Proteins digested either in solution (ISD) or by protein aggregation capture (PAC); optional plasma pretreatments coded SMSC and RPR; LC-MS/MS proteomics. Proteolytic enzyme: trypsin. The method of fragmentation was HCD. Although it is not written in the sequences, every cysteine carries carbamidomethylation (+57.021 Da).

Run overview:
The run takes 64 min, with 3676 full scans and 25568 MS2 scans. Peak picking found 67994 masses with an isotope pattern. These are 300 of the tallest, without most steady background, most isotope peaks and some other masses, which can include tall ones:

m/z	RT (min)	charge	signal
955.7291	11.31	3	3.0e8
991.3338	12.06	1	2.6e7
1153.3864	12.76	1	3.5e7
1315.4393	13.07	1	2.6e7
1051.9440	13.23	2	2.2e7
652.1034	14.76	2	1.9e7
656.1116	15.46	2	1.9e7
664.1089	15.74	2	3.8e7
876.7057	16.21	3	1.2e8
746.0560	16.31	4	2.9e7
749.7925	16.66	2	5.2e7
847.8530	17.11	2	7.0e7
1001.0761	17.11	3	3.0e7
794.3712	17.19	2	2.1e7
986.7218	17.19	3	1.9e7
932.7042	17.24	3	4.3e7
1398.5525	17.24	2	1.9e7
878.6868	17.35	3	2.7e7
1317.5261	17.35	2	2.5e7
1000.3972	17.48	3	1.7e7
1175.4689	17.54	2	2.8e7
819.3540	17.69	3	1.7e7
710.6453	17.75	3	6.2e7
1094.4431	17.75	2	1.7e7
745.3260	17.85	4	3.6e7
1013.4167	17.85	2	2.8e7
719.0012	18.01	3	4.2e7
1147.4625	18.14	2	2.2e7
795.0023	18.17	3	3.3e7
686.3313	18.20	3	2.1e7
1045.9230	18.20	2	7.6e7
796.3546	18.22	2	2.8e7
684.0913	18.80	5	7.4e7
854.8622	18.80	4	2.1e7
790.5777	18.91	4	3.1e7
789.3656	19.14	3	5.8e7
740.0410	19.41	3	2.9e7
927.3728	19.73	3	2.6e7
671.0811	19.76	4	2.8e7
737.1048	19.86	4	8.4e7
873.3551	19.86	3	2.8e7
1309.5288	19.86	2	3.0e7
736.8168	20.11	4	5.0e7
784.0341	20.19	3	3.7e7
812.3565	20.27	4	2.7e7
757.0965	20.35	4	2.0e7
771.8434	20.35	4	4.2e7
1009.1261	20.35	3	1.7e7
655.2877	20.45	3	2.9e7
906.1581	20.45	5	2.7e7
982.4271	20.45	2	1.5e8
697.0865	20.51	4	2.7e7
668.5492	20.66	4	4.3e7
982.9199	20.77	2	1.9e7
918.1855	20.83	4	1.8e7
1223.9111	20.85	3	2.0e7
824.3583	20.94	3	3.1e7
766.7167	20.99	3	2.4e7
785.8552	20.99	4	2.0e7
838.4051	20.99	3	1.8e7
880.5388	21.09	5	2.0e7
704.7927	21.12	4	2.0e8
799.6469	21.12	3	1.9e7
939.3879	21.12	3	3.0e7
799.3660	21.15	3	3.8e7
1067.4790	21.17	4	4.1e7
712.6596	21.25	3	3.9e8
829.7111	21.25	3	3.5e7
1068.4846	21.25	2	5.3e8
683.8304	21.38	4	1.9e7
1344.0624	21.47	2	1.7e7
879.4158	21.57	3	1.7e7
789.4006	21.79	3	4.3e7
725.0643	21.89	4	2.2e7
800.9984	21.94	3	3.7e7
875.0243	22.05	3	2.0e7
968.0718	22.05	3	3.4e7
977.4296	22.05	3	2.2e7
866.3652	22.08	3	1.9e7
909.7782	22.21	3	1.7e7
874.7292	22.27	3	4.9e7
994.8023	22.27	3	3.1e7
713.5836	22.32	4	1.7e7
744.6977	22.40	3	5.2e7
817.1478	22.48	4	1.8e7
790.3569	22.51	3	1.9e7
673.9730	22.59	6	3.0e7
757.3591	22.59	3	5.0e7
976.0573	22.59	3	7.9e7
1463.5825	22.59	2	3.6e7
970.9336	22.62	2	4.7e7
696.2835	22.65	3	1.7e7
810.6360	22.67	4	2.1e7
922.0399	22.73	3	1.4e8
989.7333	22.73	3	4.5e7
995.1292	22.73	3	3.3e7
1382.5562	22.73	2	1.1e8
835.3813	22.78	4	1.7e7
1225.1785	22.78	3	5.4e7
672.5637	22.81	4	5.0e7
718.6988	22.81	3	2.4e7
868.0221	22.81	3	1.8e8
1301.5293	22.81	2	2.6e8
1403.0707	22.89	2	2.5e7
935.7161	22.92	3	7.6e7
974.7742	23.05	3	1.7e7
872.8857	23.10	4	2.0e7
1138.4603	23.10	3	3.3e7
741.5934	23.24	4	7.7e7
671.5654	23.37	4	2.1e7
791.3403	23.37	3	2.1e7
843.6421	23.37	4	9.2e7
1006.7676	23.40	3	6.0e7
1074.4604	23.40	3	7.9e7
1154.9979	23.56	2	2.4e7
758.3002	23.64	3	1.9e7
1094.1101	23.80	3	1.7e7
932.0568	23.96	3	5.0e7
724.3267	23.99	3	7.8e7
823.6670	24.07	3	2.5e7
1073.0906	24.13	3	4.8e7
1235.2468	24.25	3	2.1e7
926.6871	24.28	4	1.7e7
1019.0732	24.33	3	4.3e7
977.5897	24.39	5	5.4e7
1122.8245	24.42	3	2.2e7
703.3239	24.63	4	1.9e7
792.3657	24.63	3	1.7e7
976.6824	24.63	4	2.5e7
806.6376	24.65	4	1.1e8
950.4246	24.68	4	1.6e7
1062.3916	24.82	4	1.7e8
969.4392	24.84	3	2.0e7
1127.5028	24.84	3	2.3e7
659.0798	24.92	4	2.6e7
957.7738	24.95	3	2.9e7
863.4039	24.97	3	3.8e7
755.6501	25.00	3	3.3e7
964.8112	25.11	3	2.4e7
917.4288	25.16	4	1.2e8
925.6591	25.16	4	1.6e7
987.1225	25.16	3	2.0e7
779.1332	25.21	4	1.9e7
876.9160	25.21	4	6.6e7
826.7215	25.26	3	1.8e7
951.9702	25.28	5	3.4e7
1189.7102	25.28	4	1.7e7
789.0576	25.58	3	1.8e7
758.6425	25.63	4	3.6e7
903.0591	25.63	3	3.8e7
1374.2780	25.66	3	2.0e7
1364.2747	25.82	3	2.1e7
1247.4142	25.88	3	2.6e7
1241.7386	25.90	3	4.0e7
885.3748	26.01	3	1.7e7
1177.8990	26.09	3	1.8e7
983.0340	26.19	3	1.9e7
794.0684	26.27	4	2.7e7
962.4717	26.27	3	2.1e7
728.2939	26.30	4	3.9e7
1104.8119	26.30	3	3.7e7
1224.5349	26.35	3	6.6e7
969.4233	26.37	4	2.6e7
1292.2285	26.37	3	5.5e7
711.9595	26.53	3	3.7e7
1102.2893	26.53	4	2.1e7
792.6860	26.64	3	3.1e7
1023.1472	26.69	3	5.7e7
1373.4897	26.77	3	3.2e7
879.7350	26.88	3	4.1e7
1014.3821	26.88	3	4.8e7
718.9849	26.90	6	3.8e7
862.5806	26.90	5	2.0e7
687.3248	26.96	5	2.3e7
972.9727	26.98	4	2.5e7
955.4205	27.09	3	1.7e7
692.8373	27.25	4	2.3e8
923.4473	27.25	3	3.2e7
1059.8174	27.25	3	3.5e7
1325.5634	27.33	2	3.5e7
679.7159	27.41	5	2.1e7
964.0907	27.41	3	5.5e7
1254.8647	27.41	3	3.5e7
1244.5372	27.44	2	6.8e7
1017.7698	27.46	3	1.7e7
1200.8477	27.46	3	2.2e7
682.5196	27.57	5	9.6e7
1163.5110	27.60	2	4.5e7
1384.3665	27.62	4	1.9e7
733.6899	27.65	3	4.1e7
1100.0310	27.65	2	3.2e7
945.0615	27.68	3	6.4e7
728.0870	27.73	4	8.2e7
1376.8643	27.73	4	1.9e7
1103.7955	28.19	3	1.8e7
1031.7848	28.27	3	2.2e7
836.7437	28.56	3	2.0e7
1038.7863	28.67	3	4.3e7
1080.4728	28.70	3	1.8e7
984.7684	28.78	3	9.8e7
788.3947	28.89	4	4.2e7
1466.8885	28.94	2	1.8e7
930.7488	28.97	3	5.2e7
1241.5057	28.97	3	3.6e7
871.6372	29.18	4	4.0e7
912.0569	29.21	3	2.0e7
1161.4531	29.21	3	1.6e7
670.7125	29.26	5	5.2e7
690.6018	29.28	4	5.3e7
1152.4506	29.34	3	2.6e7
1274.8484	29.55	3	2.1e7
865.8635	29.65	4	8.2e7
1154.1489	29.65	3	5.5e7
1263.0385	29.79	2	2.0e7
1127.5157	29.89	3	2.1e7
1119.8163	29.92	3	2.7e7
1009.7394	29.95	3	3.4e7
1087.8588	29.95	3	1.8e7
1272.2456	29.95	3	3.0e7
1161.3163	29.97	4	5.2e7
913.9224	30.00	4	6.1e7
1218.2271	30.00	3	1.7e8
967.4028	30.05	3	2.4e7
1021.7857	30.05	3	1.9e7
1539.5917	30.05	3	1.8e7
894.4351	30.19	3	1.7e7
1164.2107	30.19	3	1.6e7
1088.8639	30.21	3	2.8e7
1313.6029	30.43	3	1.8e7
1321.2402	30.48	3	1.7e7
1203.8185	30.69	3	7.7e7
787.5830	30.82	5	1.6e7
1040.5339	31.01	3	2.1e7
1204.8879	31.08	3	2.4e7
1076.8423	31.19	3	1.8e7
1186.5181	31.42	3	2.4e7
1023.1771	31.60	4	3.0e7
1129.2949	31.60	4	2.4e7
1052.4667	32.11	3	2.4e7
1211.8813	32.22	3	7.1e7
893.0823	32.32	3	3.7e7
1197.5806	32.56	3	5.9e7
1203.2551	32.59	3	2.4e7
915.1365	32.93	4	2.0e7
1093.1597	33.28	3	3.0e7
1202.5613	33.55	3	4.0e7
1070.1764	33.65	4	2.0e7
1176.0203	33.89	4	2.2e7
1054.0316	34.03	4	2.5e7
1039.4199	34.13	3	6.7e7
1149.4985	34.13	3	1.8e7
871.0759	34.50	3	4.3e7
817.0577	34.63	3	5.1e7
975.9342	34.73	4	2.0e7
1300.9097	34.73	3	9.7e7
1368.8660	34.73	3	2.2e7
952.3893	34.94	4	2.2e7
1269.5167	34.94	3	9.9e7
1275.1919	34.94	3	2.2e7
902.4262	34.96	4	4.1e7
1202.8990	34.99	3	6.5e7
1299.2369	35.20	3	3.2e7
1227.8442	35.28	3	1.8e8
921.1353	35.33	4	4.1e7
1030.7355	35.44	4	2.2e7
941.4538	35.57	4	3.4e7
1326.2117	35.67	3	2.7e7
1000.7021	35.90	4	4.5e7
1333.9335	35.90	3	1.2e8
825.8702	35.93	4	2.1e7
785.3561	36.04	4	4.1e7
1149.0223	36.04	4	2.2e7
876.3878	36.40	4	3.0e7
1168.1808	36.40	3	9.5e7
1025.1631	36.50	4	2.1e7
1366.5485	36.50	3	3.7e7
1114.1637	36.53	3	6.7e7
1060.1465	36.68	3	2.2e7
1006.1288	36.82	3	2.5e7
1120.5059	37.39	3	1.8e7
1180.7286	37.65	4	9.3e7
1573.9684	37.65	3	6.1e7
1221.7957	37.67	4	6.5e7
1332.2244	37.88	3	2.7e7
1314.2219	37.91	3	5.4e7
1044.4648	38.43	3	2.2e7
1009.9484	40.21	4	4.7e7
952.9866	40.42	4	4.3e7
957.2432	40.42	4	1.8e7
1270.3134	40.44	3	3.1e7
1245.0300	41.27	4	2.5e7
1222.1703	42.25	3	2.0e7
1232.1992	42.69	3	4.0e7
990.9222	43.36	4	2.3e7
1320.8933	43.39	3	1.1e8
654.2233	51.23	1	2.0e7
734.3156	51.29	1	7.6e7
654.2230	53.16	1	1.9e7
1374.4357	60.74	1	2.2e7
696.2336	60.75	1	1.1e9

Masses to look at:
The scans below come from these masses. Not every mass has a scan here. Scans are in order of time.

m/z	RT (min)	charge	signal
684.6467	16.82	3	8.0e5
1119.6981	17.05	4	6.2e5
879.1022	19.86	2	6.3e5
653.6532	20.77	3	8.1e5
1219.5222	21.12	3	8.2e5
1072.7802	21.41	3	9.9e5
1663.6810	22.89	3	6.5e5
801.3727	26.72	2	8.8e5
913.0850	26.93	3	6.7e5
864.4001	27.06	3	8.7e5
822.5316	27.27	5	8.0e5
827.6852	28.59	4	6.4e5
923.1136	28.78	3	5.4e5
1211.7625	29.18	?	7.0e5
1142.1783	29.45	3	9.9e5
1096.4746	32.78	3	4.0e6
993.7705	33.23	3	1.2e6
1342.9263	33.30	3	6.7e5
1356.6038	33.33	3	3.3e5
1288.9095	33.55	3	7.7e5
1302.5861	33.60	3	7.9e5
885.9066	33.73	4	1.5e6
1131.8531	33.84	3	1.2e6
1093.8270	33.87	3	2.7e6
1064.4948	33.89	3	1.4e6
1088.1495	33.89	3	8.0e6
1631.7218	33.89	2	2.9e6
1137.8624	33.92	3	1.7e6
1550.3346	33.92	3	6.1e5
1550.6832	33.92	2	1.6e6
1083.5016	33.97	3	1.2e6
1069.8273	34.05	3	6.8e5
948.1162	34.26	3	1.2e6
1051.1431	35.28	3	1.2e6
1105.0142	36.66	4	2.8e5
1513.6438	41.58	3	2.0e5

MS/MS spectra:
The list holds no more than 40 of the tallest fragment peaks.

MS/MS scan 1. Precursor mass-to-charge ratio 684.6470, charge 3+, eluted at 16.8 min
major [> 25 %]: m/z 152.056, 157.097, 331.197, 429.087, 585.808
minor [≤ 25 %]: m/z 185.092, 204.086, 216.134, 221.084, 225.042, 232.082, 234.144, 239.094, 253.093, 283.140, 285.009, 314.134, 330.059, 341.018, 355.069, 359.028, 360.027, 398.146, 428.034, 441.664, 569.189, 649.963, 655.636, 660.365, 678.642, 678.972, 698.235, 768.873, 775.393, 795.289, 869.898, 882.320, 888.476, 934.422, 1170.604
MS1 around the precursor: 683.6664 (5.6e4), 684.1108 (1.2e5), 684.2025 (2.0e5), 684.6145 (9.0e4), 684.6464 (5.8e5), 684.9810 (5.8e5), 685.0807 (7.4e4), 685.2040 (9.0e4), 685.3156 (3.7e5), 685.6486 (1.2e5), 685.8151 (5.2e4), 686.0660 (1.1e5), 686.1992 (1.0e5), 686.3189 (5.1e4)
Proposed peptide: SPESDNHDPGQLDNSKPSK
P(correct): 0.99
Interpreted peaks: 157.097 -> a2; 185.092 -> b2; 216.134 -> y2-18; 234.144 -> y2; 253.093 -> int HD; 283.140 -> int PGQ; 314.134 -> b3; 331.197 -> y3; 441.664 -> b8^2; 585.808 -> y11^2; 655.636 -> y18^3; 660.365 -> y6; 678.642 -> p-18^3; 678.972 -> p-17^3; 768.873 -> y14^2; 775.393 -> y7; 869.898 -> y16^2; 882.320 -> b8; 888.476 -> y8; 934.422 -> y17^2; 1170.604 -> y11

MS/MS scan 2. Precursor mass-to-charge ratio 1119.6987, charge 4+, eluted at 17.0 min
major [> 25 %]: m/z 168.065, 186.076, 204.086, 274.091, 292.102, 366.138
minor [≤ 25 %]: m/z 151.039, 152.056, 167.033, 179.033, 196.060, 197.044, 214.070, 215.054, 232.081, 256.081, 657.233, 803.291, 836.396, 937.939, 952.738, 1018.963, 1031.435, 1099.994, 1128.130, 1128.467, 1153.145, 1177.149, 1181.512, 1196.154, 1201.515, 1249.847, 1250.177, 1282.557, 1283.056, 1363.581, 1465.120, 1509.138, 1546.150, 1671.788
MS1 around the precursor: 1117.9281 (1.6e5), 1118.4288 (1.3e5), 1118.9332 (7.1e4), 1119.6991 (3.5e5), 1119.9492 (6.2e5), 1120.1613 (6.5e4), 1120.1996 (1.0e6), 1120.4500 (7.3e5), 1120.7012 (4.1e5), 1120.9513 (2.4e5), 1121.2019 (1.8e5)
Proposed peptide: no peptide assigned

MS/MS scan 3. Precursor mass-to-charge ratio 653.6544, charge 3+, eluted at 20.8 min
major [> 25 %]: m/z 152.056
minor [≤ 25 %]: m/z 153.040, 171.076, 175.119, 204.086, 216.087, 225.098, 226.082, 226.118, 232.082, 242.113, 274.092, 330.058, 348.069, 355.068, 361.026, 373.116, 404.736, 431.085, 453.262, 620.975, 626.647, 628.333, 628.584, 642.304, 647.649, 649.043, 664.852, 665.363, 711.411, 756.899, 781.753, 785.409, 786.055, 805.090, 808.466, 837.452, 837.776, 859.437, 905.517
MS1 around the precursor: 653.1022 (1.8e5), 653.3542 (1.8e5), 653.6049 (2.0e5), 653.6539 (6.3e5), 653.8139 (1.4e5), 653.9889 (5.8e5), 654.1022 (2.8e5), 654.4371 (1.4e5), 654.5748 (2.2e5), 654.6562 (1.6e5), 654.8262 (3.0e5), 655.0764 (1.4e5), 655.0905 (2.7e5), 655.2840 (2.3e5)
Proposed peptide: QNM[+15.9949]GPSGQTHPPPQTLPR
P(correct): 0.90
Interpreted peaks: 175.119 -> y1; 225.098 -> b2-18; 226.082 -> b2-17; 242.113 -> int GPS; 373.116 -> b3-17; 404.736 -> y7^2; 453.262 -> y8^2; 647.649 -> p-18^3; 664.852 -> y12^2; 711.411 -> y6; 756.899 -> y14^2; 785.409 -> y15^2; 808.466 -> y7; 905.517 -> y8

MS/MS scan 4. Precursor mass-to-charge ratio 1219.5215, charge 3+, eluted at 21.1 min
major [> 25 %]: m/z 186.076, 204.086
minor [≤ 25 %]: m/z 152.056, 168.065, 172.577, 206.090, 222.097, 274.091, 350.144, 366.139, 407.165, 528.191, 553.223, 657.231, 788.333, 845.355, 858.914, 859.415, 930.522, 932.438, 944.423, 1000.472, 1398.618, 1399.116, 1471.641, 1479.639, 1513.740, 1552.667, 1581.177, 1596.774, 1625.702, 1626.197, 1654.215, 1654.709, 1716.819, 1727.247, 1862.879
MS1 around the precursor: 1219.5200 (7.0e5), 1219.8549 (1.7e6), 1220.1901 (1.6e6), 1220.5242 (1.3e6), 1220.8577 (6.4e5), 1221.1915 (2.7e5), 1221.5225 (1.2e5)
Proposed peptide: NITQIVGHSGCEAK carrying about 2143 Da of N-glycan of unsettled composition
P(correct): 0.90
Interpreted peaks: 168.065 -> oxonium HexNAc-2H2O; 186.076 -> oxonium HexNAc-H2O; 204.086 -> oxonium HexNAc; 366.139 -> oxonium HexHexNAc; 528.191 -> oxonium Hex2HexNAc; 788.333 -> y7; 845.355 -> y8; 858.914 -> Y1^2; 859.415 -> Y1^2+i; 944.423 -> y9; 1513.740 -> Y0; 1716.819 -> Y1; 1862.879 -> Y1+Fuc

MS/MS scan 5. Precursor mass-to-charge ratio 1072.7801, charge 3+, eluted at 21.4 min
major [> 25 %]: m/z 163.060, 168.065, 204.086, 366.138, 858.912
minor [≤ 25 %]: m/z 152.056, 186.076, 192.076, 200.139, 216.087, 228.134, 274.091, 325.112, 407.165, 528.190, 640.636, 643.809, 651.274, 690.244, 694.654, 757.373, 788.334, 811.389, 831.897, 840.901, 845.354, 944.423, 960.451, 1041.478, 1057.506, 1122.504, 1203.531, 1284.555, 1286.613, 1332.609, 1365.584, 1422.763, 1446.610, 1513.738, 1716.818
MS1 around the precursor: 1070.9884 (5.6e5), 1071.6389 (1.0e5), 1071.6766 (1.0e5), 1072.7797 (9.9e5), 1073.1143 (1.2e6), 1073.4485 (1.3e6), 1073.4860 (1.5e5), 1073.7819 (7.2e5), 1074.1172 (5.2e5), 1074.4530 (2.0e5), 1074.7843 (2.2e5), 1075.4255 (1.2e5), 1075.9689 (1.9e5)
Proposed peptide: NITQIVGHSGCEAK, glycosylated (about 1703 Da of glycan, composition uncertain)
P(correct): 0.90
Interpreted peaks: 168.065 -> oxonium HexNAc-2H2O; 186.076 -> oxonium HexNAc-H2O; 200.139 -> a2; 204.086 -> oxonium HexNAc; 228.134 -> b2; 366.138 -> oxonium HexHexNAc; 528.190 -> oxonium Hex2HexNAc; 640.636 -> Y2^3; 643.809 -> y12^2; 651.274 -> y6; 694.654 -> Y3^3; 757.373 -> Y0^2; 788.334 -> y7; 845.354 -> y8; 858.912 -> Y1^2; 944.423 -> y9; 960.451 -> Y2^2; 1041.478 -> Y3^2; 1057.506 -> y10; 1122.504 -> Y4^2; 1203.531 -> Y5^2; 1286.613 -> y12; 1513.738 -> Y0; 1716.818 -> Y1

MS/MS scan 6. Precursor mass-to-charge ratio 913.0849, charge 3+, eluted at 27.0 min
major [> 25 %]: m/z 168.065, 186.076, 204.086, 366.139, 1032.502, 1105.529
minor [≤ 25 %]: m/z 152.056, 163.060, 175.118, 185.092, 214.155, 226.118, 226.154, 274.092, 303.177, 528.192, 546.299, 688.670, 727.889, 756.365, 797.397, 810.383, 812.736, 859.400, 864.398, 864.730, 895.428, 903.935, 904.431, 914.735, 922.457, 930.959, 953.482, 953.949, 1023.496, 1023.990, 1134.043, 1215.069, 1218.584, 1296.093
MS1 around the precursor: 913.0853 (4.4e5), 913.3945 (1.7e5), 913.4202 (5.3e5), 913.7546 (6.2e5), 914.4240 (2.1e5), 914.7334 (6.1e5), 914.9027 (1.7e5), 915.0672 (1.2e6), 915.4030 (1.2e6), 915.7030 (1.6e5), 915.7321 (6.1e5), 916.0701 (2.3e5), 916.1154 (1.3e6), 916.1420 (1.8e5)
Proposed peptide: QIN[+876.3223]SSISGNLWDKDQR
P(correct): 0.90
Interpreted peaks: 168.065 -> oxonium HexNAc-2H2O; 175.118 -> y1; 186.076 -> oxonium HexNAc-H2O; 204.086 -> oxonium HexNAc; 214.155 -> a2; 303.177 -> y2; 366.139 -> oxonium HexHexNAc; 528.192 -> oxonium Hex2HexNAc; 546.299 -> y4; 688.670 -> Y1^3; 756.365 -> Y2^3; 810.383 -> y14^2; 864.398 -> Y4^3; 864.730 -> Y4^3+i; 930.959 -> Y0^2; 1032.502 -> Y1^2; 1105.529 -> Y1+Fuc^2; 1134.043 -> Y2^2; 1215.069 -> Y3^2; 1218.584 -> y10; 1296.093 -> Y4^2

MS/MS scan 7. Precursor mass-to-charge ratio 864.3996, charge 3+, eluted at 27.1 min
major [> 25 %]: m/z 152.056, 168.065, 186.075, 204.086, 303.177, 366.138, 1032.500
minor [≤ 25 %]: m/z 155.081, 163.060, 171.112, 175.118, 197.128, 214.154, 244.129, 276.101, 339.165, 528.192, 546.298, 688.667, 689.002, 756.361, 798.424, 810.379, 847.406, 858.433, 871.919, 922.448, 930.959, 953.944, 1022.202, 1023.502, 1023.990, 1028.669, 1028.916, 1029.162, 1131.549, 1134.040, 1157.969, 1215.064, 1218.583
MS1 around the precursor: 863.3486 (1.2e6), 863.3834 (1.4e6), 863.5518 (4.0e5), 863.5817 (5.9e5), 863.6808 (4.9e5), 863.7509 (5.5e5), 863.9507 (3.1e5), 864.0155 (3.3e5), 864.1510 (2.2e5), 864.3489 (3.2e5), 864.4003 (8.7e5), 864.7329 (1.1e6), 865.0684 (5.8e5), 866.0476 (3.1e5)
Proposed peptide: QIN[+730.2644]SSISGNLWDKDQR
P(correct): 0.90
Interpreted peaks: 168.065 -> oxonium HexNAc-2H2O; 175.118 -> y1; 186.075 -> oxonium HexNAc-H2O; 204.086 -> oxonium HexNAc; 214.154 -> a2; 244.129 -> int DK; 303.177 -> y2; 339.165 -> b3-17; 366.138 -> oxonium HexHexNAc; 528.192 -> oxonium Hex2HexNAc; 546.298 -> y4; 688.667 -> Y1^3; 689.002 -> Y1^3+i; 756.361 -> Y2^3; 847.406 -> y6; 930.959 -> Y0^2; 1032.500 -> Y1^2; 1131.549 -> y9; 1134.040 -> Y2^2; 1215.064 -> Y3^2; 1218.583 -> y10

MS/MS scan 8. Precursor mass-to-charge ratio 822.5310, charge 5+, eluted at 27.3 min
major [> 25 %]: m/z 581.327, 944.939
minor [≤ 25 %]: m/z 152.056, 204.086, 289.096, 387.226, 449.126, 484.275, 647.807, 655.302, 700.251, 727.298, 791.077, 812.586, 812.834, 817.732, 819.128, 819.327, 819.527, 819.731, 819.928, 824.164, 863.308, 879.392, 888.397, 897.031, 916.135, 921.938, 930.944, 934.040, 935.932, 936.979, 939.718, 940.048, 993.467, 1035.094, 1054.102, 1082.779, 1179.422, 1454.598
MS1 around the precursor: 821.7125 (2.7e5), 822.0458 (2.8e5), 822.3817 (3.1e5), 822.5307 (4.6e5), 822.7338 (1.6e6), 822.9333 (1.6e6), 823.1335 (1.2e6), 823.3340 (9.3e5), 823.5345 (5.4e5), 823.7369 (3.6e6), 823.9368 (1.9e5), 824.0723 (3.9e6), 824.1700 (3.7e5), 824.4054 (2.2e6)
Proposed peptide: CGACPPGYSGN[+0.9840]GIQCTDVDECKEVPDACFNHNGEHR
P(correct): 0.45
Could also be: anything else (0.55)
Interpreted peaks: 289.096 -> b3; 449.126 -> b4; 700.251 -> b7; 727.298 -> y12^2; 819.128 -> p-17^5; 819.327 -> p-17^5+i; 819.527 -> p-17^5+2i; 819.731 -> p-17^5+3i; 863.308 -> b8; 897.031 -> y22^3; 939.718 -> y23^3; 940.048 -> y23^3+i; 1082.779 -> y28^3; 1179.422 -> b12

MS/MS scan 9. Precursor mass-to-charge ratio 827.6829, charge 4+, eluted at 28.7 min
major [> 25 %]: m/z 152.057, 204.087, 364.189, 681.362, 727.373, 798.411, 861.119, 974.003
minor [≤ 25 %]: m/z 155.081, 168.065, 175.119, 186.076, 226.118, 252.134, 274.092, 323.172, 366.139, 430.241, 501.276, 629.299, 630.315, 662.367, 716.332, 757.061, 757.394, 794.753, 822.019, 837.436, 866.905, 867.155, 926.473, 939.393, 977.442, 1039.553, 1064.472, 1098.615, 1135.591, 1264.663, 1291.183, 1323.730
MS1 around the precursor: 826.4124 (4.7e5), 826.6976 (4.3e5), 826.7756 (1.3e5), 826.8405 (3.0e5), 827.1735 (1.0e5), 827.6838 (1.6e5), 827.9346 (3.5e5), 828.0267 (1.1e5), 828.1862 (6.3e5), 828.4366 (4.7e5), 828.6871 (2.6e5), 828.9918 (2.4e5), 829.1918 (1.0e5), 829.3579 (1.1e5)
Proposed peptide: KVGSEKPGTTLPQPPPATCPPGALQAPEAPASR
P(correct): 0.90
Interpreted peaks: 155.081 -> int PG; 175.119 -> y1; 226.118 -> int PQ; 252.134 -> int PPG; 323.172 -> int PQP; 364.189 -> y7^2; 430.241 -> y4; 630.315 -> y6; 662.367 -> b13^2; 681.362 -> y14^2; 727.373 -> y7; 757.061 -> b23^3; 757.394 -> b23^3+i; 794.753 -> b24^3; 798.411 -> y8; 837.436 -> b25^3; 861.119 -> b26^3; 926.473 -> y9; 974.003 -> b19^2; 1039.553 -> y10; 1098.615 -> b11; 1264.663 -> y13; 1291.183 -> b26^2; 1323.730 -> b13

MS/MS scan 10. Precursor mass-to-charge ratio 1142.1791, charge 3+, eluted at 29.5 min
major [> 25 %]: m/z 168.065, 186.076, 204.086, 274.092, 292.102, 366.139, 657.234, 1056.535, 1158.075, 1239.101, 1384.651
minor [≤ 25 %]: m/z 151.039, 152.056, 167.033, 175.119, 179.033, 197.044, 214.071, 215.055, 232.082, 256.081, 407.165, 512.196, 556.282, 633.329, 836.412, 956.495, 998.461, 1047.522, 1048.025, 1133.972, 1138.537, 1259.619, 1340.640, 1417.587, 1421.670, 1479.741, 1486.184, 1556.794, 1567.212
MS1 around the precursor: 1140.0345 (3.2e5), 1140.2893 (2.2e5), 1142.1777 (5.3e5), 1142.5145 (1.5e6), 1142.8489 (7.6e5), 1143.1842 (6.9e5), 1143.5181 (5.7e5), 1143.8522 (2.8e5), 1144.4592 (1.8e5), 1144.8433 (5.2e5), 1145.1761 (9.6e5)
Proposed peptide: not identified

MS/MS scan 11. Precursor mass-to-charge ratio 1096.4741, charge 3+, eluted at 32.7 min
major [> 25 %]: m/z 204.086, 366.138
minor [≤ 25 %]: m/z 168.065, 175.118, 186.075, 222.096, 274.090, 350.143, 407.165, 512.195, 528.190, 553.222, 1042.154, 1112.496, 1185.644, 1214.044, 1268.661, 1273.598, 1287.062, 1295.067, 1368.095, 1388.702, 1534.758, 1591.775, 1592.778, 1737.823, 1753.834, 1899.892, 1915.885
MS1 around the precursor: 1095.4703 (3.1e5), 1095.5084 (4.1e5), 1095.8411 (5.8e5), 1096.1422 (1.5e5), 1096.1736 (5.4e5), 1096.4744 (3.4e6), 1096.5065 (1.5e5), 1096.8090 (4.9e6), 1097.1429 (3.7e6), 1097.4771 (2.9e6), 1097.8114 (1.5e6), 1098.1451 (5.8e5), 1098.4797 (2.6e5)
Proposed peptide: none found

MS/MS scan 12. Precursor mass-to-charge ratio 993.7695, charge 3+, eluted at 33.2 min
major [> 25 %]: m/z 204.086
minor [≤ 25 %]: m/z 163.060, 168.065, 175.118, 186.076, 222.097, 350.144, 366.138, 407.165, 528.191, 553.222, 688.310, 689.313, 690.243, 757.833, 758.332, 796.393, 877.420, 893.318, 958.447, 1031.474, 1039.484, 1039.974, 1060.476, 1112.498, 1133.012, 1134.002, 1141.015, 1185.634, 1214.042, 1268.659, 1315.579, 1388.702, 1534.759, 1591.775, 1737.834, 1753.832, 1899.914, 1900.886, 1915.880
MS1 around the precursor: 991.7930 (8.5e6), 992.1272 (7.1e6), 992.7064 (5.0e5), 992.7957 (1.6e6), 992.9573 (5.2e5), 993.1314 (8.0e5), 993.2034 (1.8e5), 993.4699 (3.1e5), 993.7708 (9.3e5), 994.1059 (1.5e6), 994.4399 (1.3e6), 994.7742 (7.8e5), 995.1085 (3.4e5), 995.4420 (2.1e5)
Proposed peptide: unidentified

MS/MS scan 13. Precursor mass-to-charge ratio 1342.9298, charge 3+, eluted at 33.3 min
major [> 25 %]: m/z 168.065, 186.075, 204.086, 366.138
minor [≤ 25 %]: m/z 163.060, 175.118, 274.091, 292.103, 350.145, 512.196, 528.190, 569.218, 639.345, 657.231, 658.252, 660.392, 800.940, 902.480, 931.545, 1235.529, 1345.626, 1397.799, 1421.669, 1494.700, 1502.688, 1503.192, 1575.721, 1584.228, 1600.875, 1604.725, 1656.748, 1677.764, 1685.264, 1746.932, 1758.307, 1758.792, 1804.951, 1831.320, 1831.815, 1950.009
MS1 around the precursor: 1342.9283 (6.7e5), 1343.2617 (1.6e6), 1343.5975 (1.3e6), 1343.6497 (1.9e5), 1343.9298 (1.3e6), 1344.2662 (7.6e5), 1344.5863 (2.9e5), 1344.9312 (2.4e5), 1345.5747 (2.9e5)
Proposed peptide: VPGN[+2627.9465]VTAVLGETLK as its M+1 isotope
P(correct): 0.90
Interpreted peaks: 168.065 -> oxonium HexNAc-2H2O; 186.075 -> oxonium HexNAc-H2O; 204.086 -> oxonium HexNAc; 274.091 -> oxonium NeuAc-H2O; 292.103 -> oxonium NeuAc; 366.138 -> oxonium HexHexNAc; 512.196 -> oxonium HexHexNAcFuc; 528.190 -> oxonium Hex2HexNAc; 639.345 -> b7; 657.231 -> oxonium HexHexNAcNeuAc; 660.392 -> y6; 800.940 -> Y1^2; 902.480 -> Y2^2; 931.545 -> y9; 1397.799 -> Y0; 1600.875 -> Y1; 1746.932 -> Y1+Fuc; 1950.009 -> Y2+Fuc

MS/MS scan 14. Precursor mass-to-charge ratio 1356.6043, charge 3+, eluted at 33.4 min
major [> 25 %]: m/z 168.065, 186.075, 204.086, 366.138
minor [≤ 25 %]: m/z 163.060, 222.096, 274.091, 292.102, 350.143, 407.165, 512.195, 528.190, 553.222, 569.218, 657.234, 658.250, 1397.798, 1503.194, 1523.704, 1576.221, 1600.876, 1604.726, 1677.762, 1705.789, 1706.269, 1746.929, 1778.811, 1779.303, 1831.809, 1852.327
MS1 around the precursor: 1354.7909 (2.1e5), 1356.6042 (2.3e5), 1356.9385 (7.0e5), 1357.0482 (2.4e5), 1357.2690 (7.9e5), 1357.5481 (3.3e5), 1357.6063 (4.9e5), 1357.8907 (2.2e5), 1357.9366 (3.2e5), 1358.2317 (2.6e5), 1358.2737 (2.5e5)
Proposed peptide: none found

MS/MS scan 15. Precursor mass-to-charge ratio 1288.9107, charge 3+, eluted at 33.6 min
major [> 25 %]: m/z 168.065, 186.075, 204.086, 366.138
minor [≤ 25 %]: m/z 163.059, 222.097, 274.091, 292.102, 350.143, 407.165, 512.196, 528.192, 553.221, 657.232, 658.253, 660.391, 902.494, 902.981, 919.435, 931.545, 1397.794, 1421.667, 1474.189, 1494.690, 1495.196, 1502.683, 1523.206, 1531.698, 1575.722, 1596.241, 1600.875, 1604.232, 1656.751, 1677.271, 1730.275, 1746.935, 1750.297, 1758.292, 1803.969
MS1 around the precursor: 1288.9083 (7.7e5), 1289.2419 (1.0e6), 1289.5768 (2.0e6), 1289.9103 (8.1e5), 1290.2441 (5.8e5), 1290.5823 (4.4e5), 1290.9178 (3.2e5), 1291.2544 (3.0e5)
Proposed peptide: no peptide assigned

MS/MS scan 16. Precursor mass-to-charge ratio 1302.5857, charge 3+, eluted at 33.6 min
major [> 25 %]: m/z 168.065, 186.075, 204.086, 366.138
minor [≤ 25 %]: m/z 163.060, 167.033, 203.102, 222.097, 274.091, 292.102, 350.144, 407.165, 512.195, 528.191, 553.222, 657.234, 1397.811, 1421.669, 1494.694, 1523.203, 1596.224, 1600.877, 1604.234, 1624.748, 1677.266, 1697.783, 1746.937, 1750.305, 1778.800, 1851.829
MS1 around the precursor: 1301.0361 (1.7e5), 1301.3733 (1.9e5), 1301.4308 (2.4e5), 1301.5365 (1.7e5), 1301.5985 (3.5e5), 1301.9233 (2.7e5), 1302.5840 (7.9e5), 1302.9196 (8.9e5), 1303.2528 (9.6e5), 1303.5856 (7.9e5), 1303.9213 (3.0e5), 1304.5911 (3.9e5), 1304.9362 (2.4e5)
Proposed peptide: unidentified

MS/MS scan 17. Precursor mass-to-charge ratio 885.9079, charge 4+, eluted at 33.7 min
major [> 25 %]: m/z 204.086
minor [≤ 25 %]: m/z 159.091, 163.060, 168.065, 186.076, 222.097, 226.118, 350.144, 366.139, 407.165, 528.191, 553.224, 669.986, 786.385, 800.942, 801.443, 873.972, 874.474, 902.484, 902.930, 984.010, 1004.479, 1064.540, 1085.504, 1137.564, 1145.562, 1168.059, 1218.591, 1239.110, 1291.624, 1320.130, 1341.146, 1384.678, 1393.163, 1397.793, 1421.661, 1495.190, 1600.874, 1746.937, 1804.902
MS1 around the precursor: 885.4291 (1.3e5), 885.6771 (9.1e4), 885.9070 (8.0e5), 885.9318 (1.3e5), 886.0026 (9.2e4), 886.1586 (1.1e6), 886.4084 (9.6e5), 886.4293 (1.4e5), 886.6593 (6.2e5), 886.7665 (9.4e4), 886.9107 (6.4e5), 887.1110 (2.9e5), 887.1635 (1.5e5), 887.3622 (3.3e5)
Proposed peptide: not identified

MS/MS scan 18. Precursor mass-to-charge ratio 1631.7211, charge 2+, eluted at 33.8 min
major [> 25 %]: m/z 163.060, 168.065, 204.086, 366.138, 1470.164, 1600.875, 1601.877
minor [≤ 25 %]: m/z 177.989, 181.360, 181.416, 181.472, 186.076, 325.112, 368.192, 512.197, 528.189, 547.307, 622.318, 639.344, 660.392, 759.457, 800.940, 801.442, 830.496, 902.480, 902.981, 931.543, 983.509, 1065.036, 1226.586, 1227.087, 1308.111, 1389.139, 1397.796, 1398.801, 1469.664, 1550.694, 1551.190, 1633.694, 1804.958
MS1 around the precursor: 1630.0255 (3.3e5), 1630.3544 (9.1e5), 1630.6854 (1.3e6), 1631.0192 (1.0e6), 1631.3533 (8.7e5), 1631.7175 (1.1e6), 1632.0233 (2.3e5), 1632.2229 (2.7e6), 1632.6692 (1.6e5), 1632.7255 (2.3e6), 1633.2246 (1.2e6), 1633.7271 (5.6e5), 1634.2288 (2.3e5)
Proposed peptide: VPGNVTAVLGETLK carrying about 1865 Da of N-glycan of unsettled composition
P(correct): 0.90
Interpreted peaks: 168.065 -> oxonium HexNAc-2H2O; 186.076 -> oxonium HexNAc-H2O; 204.086 -> oxonium HexNAc; 366.138 -> oxonium HexHexNAc; 368.192 -> b4; 528.189 -> oxonium Hex2HexNAc; 547.307 -> y5; 622.318 -> b7-17; 639.344 -> b7; 660.392 -> y6; 759.457 -> y7; 800.940 -> Y1^2; 801.442 -> Y1^2+i; 830.496 -> y8; 902.480 -> Y2^2; 902.981 -> Y2^2+i; 931.543 -> y9; 983.509 -> Y3^2; 1397.796 -> Y0; 1398.801 -> Y0+i; 1600.875 -> Y1; 1601.877 -> Y1+i

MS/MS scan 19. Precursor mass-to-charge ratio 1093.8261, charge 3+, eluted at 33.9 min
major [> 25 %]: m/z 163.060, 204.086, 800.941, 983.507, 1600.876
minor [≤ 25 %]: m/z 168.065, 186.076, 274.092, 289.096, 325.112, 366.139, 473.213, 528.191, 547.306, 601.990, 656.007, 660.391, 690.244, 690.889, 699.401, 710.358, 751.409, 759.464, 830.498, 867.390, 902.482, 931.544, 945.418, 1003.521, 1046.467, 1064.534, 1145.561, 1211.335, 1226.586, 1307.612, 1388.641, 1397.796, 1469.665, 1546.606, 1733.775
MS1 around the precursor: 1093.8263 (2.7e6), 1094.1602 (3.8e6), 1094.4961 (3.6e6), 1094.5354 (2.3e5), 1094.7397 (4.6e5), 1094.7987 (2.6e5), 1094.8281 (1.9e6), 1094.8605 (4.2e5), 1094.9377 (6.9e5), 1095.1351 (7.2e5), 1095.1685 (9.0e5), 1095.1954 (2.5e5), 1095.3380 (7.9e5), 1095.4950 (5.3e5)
Proposed peptide: VPGNVTAVLGETLK plus an N-glycan near 1882 Da; its composition is open
P(correct): 0.90
Interpreted peaks: 168.065 -> oxonium HexNAc-2H2O; 186.076 -> oxonium HexNAc-H2O; 204.086 -> oxonium HexNAc; 274.092 -> oxonium NeuAc-H2O; 366.139 -> oxonium HexHexNAc; 528.191 -> oxonium Hex2HexNAc; 547.306 -> y5; 601.990 -> Y2^3; 656.007 -> Y3^3; 660.391 -> y6; 699.401 -> Y0^2; 759.464 -> y7; 800.941 -> Y1^2; 830.498 -> y8; 902.482 -> Y2^2; 931.544 -> y9; 983.507 -> Y3^2; 1064.534 -> Y4^2; 1145.561 -> Y5^2; 1397.796 -> Y0; 1600.876 -> Y1

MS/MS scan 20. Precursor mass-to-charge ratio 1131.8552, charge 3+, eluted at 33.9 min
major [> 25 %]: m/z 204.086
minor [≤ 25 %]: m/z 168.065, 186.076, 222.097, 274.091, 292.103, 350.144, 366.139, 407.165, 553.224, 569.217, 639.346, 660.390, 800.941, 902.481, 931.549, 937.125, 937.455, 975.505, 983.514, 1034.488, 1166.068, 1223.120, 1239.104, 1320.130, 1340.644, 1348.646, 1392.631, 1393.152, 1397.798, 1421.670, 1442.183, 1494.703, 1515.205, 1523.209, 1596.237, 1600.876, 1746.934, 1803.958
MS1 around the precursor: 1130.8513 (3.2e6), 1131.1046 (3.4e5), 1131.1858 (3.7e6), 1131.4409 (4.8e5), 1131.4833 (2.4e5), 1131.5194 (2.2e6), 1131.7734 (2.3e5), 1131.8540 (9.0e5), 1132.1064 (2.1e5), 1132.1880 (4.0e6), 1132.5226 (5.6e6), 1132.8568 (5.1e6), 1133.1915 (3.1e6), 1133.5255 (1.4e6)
Proposed peptide: VPGNVTAVLGETLK carrying about 1996 Da of N-glycan of unsettled composition
P(correct): 0.90
Interpreted peaks: 168.065 -> oxonium HexNAc-2H2O; 186.076 -> oxonium HexNAc-H2O; 204.086 -> oxonium HexNAc; 274.091 -> oxonium NeuAc-H2O; 292.103 -> oxonium NeuAc; 366.139 -> oxonium HexHexNAc; 639.346 -> b7; 660.390 -> y6; 800.941 -> Y1^2; 902.481 -> Y2^2; 931.549 -> y9; 983.514 -> Y3^2; 1397.798 -> Y0; 1600.876 -> Y1; 1803.958 -> Y2

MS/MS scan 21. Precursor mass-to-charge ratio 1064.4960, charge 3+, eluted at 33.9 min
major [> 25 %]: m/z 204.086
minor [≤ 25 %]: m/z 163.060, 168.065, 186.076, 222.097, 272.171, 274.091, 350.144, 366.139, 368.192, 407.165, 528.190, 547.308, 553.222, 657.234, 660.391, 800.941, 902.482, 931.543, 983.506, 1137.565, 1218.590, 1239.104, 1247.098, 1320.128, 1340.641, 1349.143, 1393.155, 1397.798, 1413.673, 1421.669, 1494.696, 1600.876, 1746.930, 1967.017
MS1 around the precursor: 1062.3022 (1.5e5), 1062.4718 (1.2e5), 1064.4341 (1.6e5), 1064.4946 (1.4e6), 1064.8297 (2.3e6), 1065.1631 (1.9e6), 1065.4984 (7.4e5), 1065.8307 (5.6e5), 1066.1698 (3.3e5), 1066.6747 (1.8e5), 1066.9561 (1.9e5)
Proposed peptide: VPGNVTAVLGETLK carrying about 1794 Da of N-glycan of unsettled composition
P(correct): 0.90
Interpreted peaks: 168.065 -> oxonium HexNAc-2H2O; 186.076 -> oxonium HexNAc-H2O; 204.086 -> oxonium HexNAc; 366.139 -> oxonium HexHexNAc; 368.192 -> b4; 528.190 -> oxonium Hex2HexNAc; 547.308 -> y5; 660.391 -> y6; 800.941 -> Y1^2; 902.482 -> Y2^2; 931.543 -> y9; 983.506 -> Y3^2; 1397.798 -> Y0; 1600.876 -> Y1; 1746.930 -> Y1+Fuc

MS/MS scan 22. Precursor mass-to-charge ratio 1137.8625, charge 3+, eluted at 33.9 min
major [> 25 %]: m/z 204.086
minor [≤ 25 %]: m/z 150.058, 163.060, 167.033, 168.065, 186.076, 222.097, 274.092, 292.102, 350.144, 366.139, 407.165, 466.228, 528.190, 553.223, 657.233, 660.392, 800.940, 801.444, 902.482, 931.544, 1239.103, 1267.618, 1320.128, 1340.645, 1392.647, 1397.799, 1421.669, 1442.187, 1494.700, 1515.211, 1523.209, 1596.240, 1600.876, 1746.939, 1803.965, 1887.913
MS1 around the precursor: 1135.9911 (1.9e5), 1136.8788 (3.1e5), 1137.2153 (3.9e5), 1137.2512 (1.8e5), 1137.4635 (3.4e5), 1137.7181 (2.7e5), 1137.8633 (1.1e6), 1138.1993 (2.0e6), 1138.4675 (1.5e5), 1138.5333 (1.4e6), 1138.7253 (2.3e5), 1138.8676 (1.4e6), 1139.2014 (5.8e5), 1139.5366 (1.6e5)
Proposed peptide: unidentified

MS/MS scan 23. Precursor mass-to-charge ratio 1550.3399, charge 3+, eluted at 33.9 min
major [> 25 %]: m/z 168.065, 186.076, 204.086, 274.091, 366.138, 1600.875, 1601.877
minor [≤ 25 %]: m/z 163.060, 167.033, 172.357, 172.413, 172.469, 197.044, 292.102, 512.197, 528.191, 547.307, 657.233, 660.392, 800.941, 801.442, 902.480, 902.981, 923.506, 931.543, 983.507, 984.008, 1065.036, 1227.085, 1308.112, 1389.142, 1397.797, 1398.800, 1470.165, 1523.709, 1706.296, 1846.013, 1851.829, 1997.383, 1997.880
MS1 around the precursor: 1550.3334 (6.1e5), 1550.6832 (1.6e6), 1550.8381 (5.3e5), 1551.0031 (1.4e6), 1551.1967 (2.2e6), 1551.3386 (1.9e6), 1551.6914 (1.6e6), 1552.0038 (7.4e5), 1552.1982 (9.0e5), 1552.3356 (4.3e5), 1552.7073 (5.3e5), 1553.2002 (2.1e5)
Proposed peptide: VPGNVTAVLGETLK, glycosylated (about 3251 Da of glycan, composition uncertain)
P(correct): 0.90
Interpreted peaks: 168.065 -> oxonium HexNAc-2H2O; 186.076 -> oxonium HexNAc-H2O; 204.086 -> oxonium HexNAc; 274.091 -> oxonium NeuAc-H2O; 292.102 -> oxonium NeuAc; 366.138 -> oxonium HexHexNAc; 512.197 -> oxonium HexHexNAcFuc; 528.191 -> oxonium Hex2HexNAc; 547.307 -> y5; 657.233 -> oxonium HexHexNAcNeuAc; 660.392 -> y6; 800.941 -> Y1^2; 801.442 -> Y1^2+i; 902.480 -> Y2^2; 902.981 -> Y2^2+i; 931.543 -> y9; 983.507 -> Y3^2; 984.008 -> Y3^2+i; 1397.797 -> Y0; 1398.800 -> Y0+i; 1600.875 -> Y1; 1601.877 -> Y1+i

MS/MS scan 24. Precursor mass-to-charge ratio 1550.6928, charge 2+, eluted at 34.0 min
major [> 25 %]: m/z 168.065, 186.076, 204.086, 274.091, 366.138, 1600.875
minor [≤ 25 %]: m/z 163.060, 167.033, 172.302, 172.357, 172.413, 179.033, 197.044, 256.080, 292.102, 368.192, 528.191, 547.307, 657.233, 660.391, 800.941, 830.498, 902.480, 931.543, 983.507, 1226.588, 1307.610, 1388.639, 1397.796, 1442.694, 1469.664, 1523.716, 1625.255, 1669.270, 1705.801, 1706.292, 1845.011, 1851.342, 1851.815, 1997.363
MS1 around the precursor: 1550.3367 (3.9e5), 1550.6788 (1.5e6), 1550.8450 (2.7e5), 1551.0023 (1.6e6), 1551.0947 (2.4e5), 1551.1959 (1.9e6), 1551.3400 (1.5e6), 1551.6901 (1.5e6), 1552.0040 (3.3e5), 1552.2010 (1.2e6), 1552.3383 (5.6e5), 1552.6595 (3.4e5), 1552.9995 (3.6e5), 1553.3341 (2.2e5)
Proposed peptide: VPGNVTAVLGETLK carrying about 1703 Da of N-glycan of unsettled composition
P(correct): 0.90
Interpreted peaks: 168.065 -> oxonium HexNAc-2H2O; 186.076 -> oxonium HexNAc-H2O; 204.086 -> oxonium HexNAc; 366.138 -> oxonium HexHexNAc; 368.192 -> b4; 528.191 -> oxonium Hex2HexNAc; 547.307 -> y5; 660.391 -> y6; 800.941 -> Y1^2; 830.498 -> y8; 902.480 -> Y2^2; 931.543 -> y9; 983.507 -> Y3^2; 1397.796 -> Y0; 1600.875 -> Y1

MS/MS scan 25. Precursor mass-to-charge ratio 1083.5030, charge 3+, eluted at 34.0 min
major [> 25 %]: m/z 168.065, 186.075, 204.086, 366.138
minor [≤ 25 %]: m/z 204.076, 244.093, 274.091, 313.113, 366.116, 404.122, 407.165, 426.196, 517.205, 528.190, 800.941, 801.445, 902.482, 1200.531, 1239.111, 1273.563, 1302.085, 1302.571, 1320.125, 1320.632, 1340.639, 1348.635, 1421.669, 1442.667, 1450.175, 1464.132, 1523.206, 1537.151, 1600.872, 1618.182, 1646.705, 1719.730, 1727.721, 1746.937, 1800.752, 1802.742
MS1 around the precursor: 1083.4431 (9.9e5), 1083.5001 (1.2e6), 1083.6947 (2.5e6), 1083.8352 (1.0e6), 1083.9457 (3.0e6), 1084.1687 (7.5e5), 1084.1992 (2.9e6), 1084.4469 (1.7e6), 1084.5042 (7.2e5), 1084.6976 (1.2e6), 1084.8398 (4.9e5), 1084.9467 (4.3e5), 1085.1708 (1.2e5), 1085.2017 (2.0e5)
Proposed peptide: unknown

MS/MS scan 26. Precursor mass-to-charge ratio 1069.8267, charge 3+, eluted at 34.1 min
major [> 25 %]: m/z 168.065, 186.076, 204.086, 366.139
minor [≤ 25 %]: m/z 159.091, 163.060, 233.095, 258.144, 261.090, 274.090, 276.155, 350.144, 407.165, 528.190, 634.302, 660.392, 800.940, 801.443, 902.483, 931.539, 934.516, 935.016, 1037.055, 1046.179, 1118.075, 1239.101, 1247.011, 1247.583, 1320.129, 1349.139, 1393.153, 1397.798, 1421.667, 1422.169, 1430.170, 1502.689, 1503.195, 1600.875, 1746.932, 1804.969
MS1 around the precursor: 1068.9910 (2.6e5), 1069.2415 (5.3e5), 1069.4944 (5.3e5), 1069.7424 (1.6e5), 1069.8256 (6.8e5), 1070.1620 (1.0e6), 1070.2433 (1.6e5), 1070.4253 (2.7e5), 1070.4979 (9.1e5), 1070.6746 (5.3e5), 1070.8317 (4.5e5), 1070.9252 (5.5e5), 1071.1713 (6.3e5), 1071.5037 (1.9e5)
Proposed peptide: unknown

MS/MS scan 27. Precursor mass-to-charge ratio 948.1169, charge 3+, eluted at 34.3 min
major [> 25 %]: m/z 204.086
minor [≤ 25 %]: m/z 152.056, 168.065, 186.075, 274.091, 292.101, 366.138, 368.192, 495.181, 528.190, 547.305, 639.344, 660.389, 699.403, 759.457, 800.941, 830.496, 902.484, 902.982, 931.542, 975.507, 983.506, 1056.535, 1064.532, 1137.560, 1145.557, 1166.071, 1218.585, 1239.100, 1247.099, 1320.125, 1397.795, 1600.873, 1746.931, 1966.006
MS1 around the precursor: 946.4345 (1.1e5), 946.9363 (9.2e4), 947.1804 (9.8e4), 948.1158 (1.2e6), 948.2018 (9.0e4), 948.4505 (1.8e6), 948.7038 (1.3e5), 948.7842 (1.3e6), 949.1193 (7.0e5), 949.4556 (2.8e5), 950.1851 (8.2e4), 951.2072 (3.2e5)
Proposed peptide: VPGNVTAVLGETLK, glycosylated (about 1445 Da of glycan, composition uncertain)
P(correct): 0.90
Interpreted peaks: 168.065 -> oxonium HexNAc-2H2O; 186.075 -> oxonium HexNAc-H2O; 204.086 -> oxonium HexNAc; 366.138 -> oxonium HexHexNAc; 368.192 -> b4; 528.190 -> oxonium Hex2HexNAc; 547.305 -> y5; 639.344 -> b7; 660.389 -> y6; 699.403 -> Y0^2; 759.457 -> y7; 800.941 -> Y1^2; 830.496 -> y8; 902.484 -> Y2^2; 902.982 -> Y2^2+i; 931.542 -> y9; 975.507 -> Y2+Fuc^2; 983.506 -> Y3^2; 1064.532 -> Y4^2; 1145.557 -> Y5^2; 1397.795 -> Y0; 1600.873 -> Y1; 1746.931 -> Y1+Fuc; 1966.006 -> Y3

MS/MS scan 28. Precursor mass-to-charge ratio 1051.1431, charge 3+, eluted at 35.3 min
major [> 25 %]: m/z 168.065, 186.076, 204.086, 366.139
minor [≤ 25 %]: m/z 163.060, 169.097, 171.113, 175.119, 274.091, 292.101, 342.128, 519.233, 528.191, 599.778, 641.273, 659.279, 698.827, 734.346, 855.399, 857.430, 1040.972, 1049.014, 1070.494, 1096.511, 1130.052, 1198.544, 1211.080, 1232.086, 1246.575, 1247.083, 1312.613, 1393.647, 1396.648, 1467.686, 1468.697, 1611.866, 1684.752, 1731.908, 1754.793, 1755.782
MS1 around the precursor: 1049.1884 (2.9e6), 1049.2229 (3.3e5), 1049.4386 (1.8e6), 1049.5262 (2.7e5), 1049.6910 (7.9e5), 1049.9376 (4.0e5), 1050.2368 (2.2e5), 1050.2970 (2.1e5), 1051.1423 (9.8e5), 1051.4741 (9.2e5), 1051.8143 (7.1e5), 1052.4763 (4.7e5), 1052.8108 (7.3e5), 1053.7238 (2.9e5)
Proposed peptide: GCGLGDVPVSQPCGEGIAPTPEDPLQPSCR as its M+1 isotope
P(correct): 0.70
Could also be: GCGLGDVPVSQ[+0.9840]PCGEGIAPTPEDPLQPSCR (0.15)
A deamidated peptide is hard to tell from a heavier isotope of the unmodified one.
Interpreted peaks (best match): 175.119 -> y1; 342.128 -> int PED; 519.233 -> y4; 599.778 -> y10^2; 641.273 -> b7-18; 659.279 -> b7; 698.827 -> y12^2; 734.346 -> y13^2; 855.399 -> b9; 857.430 -> y7; 1040.972 -> y19^2; 1070.494 -> b11; 1198.544 -> y10; 1246.575 -> y23^2; 1247.083 -> y23^2+i; 1396.648 -> y12; 1467.686 -> y13; 1468.697 -> y13+i; 1754.793 -> b18; 1755.782 -> b18+i

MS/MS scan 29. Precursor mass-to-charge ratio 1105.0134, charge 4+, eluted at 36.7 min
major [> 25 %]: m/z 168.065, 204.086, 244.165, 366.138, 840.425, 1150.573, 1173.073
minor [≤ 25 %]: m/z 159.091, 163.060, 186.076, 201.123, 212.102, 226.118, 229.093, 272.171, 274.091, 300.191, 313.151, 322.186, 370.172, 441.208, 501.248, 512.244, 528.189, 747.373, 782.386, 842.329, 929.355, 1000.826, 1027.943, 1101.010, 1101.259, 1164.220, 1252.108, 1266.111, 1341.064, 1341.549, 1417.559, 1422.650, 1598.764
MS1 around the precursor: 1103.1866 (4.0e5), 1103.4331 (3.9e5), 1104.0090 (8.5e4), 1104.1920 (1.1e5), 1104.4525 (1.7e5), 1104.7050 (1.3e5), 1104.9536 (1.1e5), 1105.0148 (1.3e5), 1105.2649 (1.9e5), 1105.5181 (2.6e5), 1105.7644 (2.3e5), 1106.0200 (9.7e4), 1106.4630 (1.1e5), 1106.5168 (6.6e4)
Proposed peptide: NNEGTYYSPNYN[+0.9840]PQSRSVPPSASHVAPTETFTYEWTVPK
P(correct): 0.20
Could also be: NNEGTYYSPN[+0.9840]YNPQSRSVPPSASHVAPTETFTYEWTVPK (0.20); NNEGTYYSPNYNPQ[+0.9840]SRSVPPSASHVAPTETFTYEWTVPK (0.10); anything else (0.50)
These differ only in where the modification sits.
Interpreted peaks (best match): 159.091 -> W immonium; 229.093 -> b2; 244.165 -> y2; 313.151 -> int PQS; 782.386 -> y21^3; 842.329 -> b7; 929.355 -> b8; 1027.943 -> b18-18^2; 1173.073 -> y21^2; 1266.111 -> y23^2; 1598.764 -> y13

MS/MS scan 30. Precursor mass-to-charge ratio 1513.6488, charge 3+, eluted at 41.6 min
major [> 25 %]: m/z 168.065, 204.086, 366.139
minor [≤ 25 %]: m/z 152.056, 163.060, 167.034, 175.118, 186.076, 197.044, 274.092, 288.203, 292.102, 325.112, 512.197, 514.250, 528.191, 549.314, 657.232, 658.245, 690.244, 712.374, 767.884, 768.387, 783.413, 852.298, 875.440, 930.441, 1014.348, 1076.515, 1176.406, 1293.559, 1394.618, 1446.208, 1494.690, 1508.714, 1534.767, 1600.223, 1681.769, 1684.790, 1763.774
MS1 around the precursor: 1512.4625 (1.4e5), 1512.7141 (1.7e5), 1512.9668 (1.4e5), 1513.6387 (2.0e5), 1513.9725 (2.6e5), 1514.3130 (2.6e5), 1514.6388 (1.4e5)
Proposed peptide: unknown

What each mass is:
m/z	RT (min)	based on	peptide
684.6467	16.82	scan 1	SPESDNHDPGQLDNSKPSK
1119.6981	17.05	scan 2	unknown
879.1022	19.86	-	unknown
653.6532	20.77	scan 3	QNM[+15.9949]GPSGQTHPPPQTLPR
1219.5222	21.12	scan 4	NITQIVGHSGCEAK carrying about 2143 Da of N-glycan of unsettled composition
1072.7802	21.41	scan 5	NITQIVGHSGCEAK plus an N-glycan near 1703 Da; its composition is open
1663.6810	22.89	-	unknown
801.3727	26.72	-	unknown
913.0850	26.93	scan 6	QIN[+876.3223]SSISGNLWDKDQR
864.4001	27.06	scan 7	QIN[+730.2644]SSISGNLWDKDQR
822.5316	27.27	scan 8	CGACPPGYSGN[+0.9840]GIQCTDVDECKEVPDACFNHNGEHR (only a guess)
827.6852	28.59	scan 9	KVGSEKPGTTLPQPPPATCPPGALQAPEAPASR
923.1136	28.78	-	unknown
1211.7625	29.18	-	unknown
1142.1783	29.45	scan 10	unknown
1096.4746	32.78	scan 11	unknown
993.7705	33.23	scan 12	unknown
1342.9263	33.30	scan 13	VPGN[+2627.9465]VTAVLGETLK as its M+1 isotope
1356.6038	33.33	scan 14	unknown
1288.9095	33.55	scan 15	unknown
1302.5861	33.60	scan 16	unknown
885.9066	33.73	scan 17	unknown
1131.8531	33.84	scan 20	VPGNVTAVLGETLK with an N-glycan of about 1996 Da, composition not settled
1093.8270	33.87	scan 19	VPGNVTAVLGETLK carrying about 1882 Da of N-glycan of unsettled composition
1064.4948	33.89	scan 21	VPGNVTAVLGETLK, glycosylated (about 1794 Da of glycan, composition uncertain)
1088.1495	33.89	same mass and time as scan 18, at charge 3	VPGNVTAVLGETLK carrying about 1865 Da of N-glycan of unsettled composition
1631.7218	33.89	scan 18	VPGNVTAVLGETLK with an N-glycan of about 1865 Da, composition not settled
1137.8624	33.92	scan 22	unknown
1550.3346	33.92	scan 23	VPGNVTAVLGETLK with an N-glycan of about 3251 Da, composition not settled
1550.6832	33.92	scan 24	VPGNVTAVLGETLK plus an N-glycan near 1703 Da; its composition is open
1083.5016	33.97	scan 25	unknown
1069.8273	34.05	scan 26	unknown
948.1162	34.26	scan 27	VPGNVTAVLGETLK, glycosylated (about 1445 Da of glycan, composition uncertain)
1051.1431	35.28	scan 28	GCGLGDVPVSQPCGEGIAPTPEDPLQPSCR as its M+1 isotope (uncertain)
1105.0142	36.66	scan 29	NNEGTYYSPNYN[+0.9840]PQSRSVPPSASHVAPTETFTYEWTVPK (only a guess)
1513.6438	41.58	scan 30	unknown